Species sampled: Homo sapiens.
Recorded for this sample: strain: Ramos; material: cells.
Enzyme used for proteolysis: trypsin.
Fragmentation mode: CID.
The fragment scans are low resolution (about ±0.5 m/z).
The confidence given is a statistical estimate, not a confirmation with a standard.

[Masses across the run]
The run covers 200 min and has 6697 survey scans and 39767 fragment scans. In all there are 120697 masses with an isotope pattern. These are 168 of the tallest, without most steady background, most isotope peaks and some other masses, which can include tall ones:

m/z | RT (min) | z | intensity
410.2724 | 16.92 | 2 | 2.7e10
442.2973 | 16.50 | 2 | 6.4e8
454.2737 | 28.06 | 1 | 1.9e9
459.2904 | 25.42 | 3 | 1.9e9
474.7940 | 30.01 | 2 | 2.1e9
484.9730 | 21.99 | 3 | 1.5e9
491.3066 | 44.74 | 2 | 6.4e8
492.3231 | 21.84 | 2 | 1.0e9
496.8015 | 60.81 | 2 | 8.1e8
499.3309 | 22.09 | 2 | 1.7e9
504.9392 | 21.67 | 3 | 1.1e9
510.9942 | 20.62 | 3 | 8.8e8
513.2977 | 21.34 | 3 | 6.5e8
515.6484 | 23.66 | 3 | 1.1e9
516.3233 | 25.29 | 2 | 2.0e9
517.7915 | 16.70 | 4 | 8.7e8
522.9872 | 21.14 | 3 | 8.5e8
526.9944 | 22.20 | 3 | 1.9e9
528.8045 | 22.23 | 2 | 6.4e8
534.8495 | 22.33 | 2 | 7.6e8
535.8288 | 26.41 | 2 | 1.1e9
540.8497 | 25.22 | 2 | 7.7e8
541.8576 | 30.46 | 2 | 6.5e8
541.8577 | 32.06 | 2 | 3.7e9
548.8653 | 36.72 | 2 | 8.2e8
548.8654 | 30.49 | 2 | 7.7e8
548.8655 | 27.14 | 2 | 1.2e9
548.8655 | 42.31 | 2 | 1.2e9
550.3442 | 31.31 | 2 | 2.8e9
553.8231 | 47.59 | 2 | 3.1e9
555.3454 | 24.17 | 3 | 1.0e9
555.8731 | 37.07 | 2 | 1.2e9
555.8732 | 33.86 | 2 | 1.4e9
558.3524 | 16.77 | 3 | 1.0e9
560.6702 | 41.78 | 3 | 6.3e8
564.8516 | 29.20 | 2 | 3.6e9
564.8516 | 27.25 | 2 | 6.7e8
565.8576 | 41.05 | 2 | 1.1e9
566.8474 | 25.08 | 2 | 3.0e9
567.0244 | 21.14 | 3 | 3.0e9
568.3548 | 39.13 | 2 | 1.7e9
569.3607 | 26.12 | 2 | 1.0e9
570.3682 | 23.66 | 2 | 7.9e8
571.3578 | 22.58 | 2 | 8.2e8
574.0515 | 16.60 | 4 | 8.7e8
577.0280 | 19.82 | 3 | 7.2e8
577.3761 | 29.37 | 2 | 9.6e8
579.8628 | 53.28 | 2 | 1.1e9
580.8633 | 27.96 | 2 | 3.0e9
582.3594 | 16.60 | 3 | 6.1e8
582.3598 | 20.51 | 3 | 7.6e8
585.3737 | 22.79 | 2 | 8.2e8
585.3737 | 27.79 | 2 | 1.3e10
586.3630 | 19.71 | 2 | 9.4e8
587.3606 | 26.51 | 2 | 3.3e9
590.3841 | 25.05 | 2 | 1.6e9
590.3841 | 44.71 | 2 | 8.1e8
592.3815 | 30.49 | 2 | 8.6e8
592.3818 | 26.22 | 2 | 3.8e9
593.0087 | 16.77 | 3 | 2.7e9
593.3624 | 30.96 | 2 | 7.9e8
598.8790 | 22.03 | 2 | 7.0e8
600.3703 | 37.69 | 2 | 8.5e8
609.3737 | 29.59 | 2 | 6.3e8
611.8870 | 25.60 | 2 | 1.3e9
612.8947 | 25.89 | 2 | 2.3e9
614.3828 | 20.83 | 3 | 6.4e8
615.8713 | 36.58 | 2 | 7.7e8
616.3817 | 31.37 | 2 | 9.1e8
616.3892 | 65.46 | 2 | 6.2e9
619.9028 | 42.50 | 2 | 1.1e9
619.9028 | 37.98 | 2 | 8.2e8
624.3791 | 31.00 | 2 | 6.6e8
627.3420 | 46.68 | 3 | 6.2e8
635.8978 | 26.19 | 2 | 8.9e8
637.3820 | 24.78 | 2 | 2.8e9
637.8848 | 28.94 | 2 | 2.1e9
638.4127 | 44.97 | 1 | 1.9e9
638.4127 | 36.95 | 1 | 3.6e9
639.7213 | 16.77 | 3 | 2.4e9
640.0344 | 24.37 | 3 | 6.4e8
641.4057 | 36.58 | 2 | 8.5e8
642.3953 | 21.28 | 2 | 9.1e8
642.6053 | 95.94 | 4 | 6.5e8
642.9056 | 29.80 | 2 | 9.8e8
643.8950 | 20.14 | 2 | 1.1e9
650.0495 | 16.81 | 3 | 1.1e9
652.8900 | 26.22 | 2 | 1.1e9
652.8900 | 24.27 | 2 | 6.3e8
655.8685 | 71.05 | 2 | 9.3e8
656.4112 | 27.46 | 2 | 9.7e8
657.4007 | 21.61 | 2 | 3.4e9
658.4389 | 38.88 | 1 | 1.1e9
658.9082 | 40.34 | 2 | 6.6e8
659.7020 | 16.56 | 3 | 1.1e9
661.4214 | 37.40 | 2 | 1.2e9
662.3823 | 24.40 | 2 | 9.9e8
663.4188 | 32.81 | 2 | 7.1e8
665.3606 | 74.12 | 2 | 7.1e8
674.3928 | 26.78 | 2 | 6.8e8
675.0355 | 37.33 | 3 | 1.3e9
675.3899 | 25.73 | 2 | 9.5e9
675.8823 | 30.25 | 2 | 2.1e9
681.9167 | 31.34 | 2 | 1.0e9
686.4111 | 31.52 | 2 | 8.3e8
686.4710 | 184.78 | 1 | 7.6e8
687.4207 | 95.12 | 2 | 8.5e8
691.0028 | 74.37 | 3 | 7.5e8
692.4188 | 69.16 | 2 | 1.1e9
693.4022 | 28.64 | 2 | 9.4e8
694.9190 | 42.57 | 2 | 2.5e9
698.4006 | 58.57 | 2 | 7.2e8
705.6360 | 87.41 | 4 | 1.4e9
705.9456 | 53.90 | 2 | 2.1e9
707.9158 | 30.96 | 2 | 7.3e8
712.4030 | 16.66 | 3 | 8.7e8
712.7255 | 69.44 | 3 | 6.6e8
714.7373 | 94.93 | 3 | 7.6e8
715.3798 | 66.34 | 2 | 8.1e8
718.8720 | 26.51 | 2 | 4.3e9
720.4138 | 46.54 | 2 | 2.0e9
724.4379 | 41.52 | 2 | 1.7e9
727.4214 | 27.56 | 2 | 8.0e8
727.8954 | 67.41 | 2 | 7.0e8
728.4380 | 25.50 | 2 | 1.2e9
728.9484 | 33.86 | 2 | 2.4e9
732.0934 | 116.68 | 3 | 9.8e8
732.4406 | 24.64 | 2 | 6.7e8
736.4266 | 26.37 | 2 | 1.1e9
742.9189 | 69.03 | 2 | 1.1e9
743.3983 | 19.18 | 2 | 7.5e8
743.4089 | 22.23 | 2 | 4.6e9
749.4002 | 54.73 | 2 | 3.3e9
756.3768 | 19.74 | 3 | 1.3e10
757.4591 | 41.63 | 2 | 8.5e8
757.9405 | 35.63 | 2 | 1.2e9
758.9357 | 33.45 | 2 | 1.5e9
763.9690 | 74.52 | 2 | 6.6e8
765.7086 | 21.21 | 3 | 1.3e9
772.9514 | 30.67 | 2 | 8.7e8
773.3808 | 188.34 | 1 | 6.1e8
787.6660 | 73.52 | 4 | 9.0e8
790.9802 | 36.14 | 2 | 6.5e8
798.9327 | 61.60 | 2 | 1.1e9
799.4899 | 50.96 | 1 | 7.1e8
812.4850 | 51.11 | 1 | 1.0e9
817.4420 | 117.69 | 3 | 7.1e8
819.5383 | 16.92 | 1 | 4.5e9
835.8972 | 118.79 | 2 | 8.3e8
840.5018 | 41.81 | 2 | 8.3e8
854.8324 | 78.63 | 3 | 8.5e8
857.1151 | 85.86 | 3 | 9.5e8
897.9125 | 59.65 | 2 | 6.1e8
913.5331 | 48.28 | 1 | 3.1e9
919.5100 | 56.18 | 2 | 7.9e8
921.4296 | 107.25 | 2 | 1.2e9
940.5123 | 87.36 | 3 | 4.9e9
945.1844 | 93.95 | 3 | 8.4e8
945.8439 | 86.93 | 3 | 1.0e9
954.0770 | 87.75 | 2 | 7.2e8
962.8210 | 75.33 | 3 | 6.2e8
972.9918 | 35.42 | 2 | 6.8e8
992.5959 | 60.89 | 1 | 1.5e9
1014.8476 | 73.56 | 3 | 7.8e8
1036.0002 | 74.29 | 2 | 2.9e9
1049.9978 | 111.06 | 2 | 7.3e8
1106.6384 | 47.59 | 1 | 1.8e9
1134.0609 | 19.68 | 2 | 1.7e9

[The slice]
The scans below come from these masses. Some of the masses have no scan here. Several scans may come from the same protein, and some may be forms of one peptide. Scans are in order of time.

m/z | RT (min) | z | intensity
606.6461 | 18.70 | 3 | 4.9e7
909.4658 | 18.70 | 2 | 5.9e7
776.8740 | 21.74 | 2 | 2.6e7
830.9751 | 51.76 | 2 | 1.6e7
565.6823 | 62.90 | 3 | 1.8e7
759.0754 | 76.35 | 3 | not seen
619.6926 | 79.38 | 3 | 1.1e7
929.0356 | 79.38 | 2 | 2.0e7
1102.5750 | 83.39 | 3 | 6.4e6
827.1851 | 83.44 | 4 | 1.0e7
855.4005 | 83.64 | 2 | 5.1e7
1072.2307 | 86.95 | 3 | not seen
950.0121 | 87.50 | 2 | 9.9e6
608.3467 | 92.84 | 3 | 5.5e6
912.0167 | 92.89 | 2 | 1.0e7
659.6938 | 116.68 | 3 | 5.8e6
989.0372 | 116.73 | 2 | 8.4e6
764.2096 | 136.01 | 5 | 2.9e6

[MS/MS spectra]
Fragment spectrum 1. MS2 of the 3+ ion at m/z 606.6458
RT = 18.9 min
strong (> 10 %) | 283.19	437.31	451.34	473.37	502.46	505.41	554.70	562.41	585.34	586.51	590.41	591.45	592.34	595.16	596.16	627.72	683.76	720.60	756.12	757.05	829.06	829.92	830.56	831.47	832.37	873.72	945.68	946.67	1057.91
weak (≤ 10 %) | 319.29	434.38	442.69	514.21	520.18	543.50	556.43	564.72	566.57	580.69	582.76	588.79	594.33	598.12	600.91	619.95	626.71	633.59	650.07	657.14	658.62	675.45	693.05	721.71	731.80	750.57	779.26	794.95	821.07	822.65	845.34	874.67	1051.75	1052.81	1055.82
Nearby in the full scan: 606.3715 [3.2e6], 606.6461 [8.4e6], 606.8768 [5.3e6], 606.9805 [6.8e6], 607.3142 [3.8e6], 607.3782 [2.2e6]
Ion assignments:
319.29 y3
505.41 y4
633.59 y5
720.60 y6
945.68 y9
473.37 y9++
650.07 y13++
591.45 b3
873.72 b6
750.57 b12++
779.26 b13++
822.65 b14++
502.46 b2-H2O
600.91 p-H2O+++
592.34 b3 isotope
721.71 y6 isotope
874.67 b6 isotope
946.67 y9 isotope
Top hit: (+304.21)-SQAPGQPGASQWGSR [0.99]

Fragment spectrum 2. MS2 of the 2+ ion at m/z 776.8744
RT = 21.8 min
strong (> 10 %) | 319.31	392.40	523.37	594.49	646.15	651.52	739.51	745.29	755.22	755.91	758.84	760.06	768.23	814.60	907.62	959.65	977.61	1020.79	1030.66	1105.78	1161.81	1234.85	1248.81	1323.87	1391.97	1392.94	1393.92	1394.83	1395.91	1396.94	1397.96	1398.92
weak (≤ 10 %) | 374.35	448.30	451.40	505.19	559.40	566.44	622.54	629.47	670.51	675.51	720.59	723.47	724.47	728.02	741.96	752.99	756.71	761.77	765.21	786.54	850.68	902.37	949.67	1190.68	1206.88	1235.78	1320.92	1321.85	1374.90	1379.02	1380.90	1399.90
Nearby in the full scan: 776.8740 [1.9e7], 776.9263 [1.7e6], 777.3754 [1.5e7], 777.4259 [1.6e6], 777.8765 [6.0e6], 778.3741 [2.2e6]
Ion assignments:
319.31 y3
448.30 y4
739.51 y6
959.65 y8
1030.66 y9
1161.81 y10
392.40 b1
523.37 b2
594.49 b3
651.52 b4
814.60 b5
977.61 b6
1105.78 b7
1234.85 b8
559.40 y5-NH3
566.44 a3
786.54 a5
949.67 a6
768.23 p-H2O++
1235.78 b8 isotope
Top hit: (+304.21)-SMAGYYQESGR [0.99]

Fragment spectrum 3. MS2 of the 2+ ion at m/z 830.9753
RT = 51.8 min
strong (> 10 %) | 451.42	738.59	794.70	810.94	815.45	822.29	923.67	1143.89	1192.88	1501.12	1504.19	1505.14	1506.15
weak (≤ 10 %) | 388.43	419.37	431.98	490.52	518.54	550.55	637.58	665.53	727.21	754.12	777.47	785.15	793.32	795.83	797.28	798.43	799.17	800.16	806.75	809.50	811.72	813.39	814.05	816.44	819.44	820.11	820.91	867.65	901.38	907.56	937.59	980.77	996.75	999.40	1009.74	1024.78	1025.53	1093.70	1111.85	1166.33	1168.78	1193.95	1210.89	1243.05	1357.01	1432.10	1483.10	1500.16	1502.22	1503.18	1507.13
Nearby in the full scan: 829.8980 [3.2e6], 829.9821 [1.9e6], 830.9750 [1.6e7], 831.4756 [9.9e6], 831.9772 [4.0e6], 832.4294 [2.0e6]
Ion assignments:
451.42 y1
550.55 y2
738.59 y4
867.65 y5
1143.89 y7
1243.05 y8
419.37 b1
518.54 b2
665.53 b3
794.70 b4
923.67 b5
1024.78 b6
1111.85 b7
1210.89 b8
777.47 b4-NH3
1093.70 b7-H2O
1192.88 b8-H2O
490.52 a2
637.58 y3 or a3
822.29 p-H2O++
795.83 b4 isotope
1193.95 b8-H2O isotope
Top hit: (+304.21)-NVFEETSVK(+304.21) [0.99]

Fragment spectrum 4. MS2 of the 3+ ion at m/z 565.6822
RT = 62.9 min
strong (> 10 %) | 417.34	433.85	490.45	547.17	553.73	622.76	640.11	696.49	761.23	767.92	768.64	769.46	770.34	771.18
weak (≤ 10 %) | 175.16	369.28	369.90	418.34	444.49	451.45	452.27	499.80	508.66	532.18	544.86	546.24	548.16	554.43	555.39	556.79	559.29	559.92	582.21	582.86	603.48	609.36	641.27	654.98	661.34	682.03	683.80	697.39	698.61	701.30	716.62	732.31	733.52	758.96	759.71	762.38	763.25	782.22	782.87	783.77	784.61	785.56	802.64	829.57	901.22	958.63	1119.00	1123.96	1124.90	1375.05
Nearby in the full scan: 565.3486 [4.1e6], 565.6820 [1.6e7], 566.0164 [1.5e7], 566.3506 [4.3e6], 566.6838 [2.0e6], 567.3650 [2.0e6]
Ion assignments:
175.16 y1
417.34 y3
603.48 y5
716.62 y6
829.57 y7
958.63 y8
369.28 b1++
433.85 b2++
490.45 b3++
547.17 b4++
640.11 b6++
696.49 b7++
761.23 b8++
559.92 p-H2O+++
418.34 y3 isotope
Top hit: (+304.21)-K(+304.21)ELLADLER [0.99]

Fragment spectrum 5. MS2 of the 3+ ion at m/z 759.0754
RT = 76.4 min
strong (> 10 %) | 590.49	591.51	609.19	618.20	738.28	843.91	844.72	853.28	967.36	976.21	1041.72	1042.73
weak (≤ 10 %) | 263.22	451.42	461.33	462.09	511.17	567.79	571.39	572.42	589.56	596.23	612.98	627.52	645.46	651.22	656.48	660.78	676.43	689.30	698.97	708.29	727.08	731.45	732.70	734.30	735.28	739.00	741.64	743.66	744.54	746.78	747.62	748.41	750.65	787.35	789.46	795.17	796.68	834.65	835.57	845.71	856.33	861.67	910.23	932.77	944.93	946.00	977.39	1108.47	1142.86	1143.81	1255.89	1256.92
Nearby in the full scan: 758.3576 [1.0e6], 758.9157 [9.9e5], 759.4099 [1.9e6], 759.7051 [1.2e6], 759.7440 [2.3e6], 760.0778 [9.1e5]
Ion assignments:
571.39 y5
1041.72 y9
1142.86 y10
1255.89 y11
795.17 y14++
843.91 y15++
590.49 b3
511.17 b7++
567.79 b8++
618.20 b9++
796.68 b12++
853.28 b13++
609.19 b9-H2O++
591.51 b3 isotope
1042.73 y9 isotope
1143.81 y10 isotope
1256.92 y11 isotope
Top hit: (+304.21)-GIDPPHVLTPEMIPPSDR [0.99]

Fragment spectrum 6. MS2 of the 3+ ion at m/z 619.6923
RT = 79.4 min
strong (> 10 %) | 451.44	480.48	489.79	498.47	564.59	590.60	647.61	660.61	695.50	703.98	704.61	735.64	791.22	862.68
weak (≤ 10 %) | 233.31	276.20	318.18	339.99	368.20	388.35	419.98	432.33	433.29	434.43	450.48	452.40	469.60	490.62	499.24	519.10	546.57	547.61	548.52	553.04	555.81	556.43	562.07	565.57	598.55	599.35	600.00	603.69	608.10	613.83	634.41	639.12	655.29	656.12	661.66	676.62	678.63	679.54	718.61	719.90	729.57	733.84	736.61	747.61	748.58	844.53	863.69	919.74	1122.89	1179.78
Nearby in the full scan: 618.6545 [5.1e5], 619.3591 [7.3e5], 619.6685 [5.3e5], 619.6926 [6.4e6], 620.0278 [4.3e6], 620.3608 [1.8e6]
Ion assignments:
451.44 y1
564.59 y2
678.63 y3
339.99 y3++
735.64 y4
498.47 y6++
660.61 b3
747.61 b4
862.68 b5
480.48 b6++
1122.89 b7
562.07 b7++
1179.78 b8
647.61 b9++
703.98 b10++
718.61 y4-NH3
553.04 b7-H2O++
590.60 b8++ or y8-H2O++
452.40 y1 isotope
565.57 y2 isotope
679.54 y3 isotope
736.61 y4 isotope
748.58 b4 isotope
863.69 b5 isotope
Top hit: (+304.21)-ELISDPYGNLK(+304.21) [0.99]

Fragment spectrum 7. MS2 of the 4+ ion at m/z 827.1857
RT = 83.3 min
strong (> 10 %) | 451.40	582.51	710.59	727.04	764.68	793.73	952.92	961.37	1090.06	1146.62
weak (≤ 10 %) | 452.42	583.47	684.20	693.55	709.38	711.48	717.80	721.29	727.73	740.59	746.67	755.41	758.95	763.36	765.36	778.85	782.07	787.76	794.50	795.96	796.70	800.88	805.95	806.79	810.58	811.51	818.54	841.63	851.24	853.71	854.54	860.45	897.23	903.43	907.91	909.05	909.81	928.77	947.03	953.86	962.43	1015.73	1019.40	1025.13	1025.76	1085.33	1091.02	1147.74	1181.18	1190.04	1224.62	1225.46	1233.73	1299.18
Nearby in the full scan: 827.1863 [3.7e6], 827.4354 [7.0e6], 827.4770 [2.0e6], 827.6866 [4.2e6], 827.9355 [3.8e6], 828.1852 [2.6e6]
Ion assignments:
451.40 y1
582.51 y2
710.59 y3
841.63 y4
1015.73 y6
746.67 b4
795.96 b11++
853.71 b12++
961.37 b14++
1025.13 b15++
727.04 b16+++
952.92 b14-NH3++ or b22+++
452.42 y1 isotope
583.47 y2 isotope
711.48 y3 isotope
Top hit: (+304.21)-AQLEPLQQHLQDSQQEISSMQMK(+304.21) [0.99]

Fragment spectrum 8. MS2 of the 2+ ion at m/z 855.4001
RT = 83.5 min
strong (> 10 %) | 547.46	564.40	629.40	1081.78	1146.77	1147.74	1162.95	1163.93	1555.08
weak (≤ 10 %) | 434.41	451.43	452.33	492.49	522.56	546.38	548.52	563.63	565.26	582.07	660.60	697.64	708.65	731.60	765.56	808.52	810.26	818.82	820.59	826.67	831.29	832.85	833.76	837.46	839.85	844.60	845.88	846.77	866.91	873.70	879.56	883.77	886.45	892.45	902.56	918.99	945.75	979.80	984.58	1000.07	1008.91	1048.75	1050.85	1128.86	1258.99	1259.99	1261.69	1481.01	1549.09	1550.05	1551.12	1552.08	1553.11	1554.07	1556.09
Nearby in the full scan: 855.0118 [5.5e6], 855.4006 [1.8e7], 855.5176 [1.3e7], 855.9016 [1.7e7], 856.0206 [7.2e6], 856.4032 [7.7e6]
Ion assignments:
629.40 y4
902.56 y7
1146.77 y9
1261.69 y10
564.40 b3
808.52 b5
879.56 b6
1081.78 b8
451.43 y3-H2O
546.38 b3-H2O
547.46 b3-NH3
846.77 p-H2O++
548.52 b3-NH3 isotope
565.26 b3 isotope
1147.74 y9 isotope
Top hit: (+304.21)-GSDPFASDC(+57.02)FFR [0.90]

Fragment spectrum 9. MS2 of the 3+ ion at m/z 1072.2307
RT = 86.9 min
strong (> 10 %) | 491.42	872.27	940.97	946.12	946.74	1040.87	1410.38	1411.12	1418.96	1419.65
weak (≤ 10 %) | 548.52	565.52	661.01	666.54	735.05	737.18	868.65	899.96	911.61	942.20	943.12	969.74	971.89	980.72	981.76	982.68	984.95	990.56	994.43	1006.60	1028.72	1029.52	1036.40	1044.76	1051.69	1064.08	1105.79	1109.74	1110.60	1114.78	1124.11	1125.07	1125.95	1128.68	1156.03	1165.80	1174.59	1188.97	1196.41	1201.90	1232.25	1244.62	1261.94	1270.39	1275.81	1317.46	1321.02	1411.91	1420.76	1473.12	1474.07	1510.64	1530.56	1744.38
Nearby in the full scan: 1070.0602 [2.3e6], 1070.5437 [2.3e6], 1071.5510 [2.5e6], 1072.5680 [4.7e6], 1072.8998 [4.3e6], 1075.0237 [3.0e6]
Ion assignments:
565.52 y2
666.54 y3
868.65 y5
969.74 y6
1040.87 y7
1473.12 y11
737.18 y11++
981.76 b3
491.42 b3++
1321.02 b6
872.27 b9++
994.43 b11++
1044.76 b12++
548.52 y2-NH3
982.68 b3 isotope
1474.07 y11 isotope
Top hit: (+304.21)-EK(+304.21)DPEIFC(+57.02)DPFTSATTTTNK(+304.21) [0.99]

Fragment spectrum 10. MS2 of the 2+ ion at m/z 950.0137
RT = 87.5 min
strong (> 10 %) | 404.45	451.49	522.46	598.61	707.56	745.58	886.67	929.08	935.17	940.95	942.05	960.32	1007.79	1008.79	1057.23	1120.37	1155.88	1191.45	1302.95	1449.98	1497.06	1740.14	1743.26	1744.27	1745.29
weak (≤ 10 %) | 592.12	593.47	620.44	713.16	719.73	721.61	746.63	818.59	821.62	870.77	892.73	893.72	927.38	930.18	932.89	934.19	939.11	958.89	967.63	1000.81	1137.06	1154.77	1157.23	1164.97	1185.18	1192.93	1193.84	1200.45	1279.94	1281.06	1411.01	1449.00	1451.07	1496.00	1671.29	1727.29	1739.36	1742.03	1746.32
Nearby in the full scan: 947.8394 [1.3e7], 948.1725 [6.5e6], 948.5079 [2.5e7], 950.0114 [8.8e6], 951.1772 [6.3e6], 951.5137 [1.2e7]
Ion assignments:
451.49 y1
598.61 y2
745.58 y3
892.73 y4
1279.94 y8
1496.00 y10
404.45 b1
620.44 b3
707.56 b4
821.62 b5
1154.77 b8
1449.00 b10
746.63 y3 isotope
Top hit: (+304.21)-VSESNGEFFFK(+304.21) [0.99]

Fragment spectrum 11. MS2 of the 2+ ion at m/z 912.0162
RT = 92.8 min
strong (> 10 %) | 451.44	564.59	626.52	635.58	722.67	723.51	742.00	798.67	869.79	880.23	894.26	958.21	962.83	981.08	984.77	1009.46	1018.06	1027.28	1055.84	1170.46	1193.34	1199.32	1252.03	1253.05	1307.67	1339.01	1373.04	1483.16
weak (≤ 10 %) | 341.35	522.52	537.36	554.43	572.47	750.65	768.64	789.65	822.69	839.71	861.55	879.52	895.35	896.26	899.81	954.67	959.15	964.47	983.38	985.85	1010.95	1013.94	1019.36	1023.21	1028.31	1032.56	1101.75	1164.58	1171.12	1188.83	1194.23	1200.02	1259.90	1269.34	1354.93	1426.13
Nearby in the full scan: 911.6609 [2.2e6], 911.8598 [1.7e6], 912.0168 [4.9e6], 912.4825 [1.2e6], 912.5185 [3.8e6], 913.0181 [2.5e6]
Ion assignments:
451.44 y1
564.59 y2
635.58 y3
722.67 y4
869.79 y5
984.77 y6
1055.84 y7
1252.03 y9
626.52 y9++
1339.01 y10
1426.13 y11
1483.16 y12
742.00 y12++
798.67 y13++
341.35 b3
572.47 b6
768.64 b8
839.71 b9
954.67 b10
1101.75 b11
1188.83 b12
1259.90 b13
1373.04 b14
789.65 y13-H2O++
554.43 b6-H2O
750.65 b8-H2O
822.69 b9-NH3
1354.93 b14-H2O
723.51 y4 isotope
985.85 y6 isotope
1253.05 y9 isotope
Top hit: NIIGSSPVADFSAIK(+304.21) [0.99]

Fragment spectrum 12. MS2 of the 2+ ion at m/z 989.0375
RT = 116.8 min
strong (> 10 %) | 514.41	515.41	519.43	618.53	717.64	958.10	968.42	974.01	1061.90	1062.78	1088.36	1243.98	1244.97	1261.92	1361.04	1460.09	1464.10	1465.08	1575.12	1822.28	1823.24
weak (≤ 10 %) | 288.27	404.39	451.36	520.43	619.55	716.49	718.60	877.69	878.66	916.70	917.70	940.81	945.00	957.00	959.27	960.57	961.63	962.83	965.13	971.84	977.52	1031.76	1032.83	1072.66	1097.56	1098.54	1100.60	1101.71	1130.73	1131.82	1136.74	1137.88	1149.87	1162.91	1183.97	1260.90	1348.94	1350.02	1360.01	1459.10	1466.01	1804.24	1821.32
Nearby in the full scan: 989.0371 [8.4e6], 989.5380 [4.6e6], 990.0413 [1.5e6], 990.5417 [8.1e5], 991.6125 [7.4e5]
Ion assignments:
288.27 y2
514.41 y4
716.49 y6
916.70 y8
1260.90 y11
1459.10 y13
404.39 b1
519.43 b2
618.53 b3
717.64 b4
877.69 b5
1061.90 b7
1261.92 b9
1348.94 b10
1464.10 b11
1130.73 b8-H2O
1243.98 b9-H2O
962.83 a6
515.41 y4 isotope
520.43 b2 isotope
619.55 b3 isotope
718.60 b4 isotope
1062.78 b7 isotope
1131.82 b8-H2O isotope
1244.97 b9-H2O isotope
1350.02 b10 isotope
Top hit: (+304.21)-VDVVC(+57.02)LASLSDPELR [0.99]

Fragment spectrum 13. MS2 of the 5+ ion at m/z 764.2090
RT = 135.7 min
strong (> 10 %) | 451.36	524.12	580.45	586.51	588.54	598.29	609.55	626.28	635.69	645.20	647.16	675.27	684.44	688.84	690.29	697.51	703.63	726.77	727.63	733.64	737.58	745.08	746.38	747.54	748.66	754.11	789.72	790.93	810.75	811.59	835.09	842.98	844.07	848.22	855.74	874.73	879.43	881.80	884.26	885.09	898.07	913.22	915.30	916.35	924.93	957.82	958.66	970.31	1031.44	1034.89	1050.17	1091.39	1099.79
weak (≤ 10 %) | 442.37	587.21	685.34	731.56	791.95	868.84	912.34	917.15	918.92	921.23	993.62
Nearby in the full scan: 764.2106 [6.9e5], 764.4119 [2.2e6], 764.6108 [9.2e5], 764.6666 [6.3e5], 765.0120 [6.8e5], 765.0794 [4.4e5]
Ion assignments:
451.36 y1
884.26 y9++
957.82 y10++
1031.44 y11++
1099.79 y12++
754.11 b10++
810.75 b11++
586.51 b12+++
635.69 b13+++
746.38 b16+++
789.72 b17+++
844.07 b18+++
881.80 b19+++
Top hit: (+304.21)-DRTEEEEISLIHFFGEEYLEYK(+304.21)K(+304.21) [0.99]

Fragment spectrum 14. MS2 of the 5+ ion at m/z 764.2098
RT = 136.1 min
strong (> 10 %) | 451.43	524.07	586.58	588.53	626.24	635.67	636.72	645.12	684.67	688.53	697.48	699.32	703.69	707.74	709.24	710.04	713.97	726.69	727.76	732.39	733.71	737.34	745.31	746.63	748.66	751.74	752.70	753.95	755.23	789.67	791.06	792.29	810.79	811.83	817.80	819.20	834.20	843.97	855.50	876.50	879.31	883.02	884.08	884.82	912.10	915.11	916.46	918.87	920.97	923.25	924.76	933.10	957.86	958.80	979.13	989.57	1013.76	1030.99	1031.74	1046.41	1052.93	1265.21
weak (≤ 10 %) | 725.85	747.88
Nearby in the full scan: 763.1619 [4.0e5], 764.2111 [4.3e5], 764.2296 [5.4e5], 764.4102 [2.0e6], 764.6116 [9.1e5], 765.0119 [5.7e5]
The same precursor as scan 13 and at about the same time. The peaks in common include that scan's b12+++, b13+++, b16+++, b17+++, b18+++, y1, y9++ and y11++.
Ion assignments:
451.43 y1
588.53 y4++
645.12 y5++
726.69 y6++
791.06 y7++
855.50 y8++
884.08 y9++
1030.99 y11++
733.71 y12+++
697.48 b9++
753.95 b10++
810.79 b11++
879.31 b12++
586.58 b12+++
635.67 b13+++
746.63 b16+++
789.67 b17+++
1265.21 b18++
843.97 b18+++
924.76 b20+++
Top hit: (+304.21)-DRTEEEEISLIHFFGEEYLEYK(+304.21)K(+304.21) [0.99]

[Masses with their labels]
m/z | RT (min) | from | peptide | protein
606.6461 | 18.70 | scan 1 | (+304.21)-SQAPGQPGASQWGSR | DAZAP1
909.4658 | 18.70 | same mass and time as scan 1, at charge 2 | (+304.21)-SQAPGQPGASQWGSR | DAZAP1
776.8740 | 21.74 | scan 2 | (+304.21)-SMAGYYQESGR | RECQL5
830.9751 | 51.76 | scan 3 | (+304.21)-NVFEETSVK(+304.21) | EPS15
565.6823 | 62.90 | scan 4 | (+304.21)-K(+304.21)ELLADLER | RECQL5
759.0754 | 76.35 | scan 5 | (+304.21)-GIDPPHVLTPEMIPPSDR | EPS15
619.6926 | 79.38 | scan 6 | (+304.21)-ELISDPYGNLK(+304.21) | RECQL5
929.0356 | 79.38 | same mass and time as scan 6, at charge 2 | (+304.21)-ELISDPYGNLK(+304.21) | RECQL5
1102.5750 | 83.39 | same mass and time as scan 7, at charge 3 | (+304.21)-AQLEPLQQHLQDSQQEISSMQMK(+304.21) | EPS15
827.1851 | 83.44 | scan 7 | (+304.21)-AQLEPLQQHLQDSQQEISSMQMK(+304.21) | EPS15
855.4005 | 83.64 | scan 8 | (+304.21)-GSDPFASDC(+57.02)FFR | EPS15
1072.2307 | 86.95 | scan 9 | (+304.21)-EK(+304.21)DPEIFC(+57.02)DPFTSATTTTNK(+304.21) | EPS15
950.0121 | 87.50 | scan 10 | (+304.21)-VSESNGEFFFK(+304.21) | INTS2
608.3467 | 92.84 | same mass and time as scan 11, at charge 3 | NIIGSSPVADFSAIK(+304.21) | EPS15
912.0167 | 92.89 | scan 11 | NIIGSSPVADFSAIK(+304.21) | EPS15
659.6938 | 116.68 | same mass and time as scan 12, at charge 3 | (+304.21)-VDVVC(+57.02)LASLSDPELR | INTS2
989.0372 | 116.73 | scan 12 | (+304.21)-VDVVC(+57.02)LASLSDPELR | INTS2
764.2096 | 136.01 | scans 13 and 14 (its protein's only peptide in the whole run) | (+304.21)-DRTEEEEISLIHFFGEEYLEYK(+304.21)K(+304.21) | ICMT (rests on one peptide)

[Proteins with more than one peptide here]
- Scans 2, 4 and 6: 3 peptides of ATP-dependent DNA helicase Q5 (RECQL5, O94762). These scans cover residues 110-118, 233-243 and 339-349 of its 991 residues.
- Scans 3, 5, 7, 8, 9 and 11: 6 peptides of Epidermal growth factor receptor substrate 15 (EPS15, P42566). These scans cover residues 296-313, 319-333, 473-495, 649-660, 755-763 and 817-836 of its 896 residues.
- Scans 10 and 12: 2 peptides of Integrator complex subunit 2 (INTS2, Q9H0H0). These scans cover residues 29-43 and 153-163 of its 1204 residues.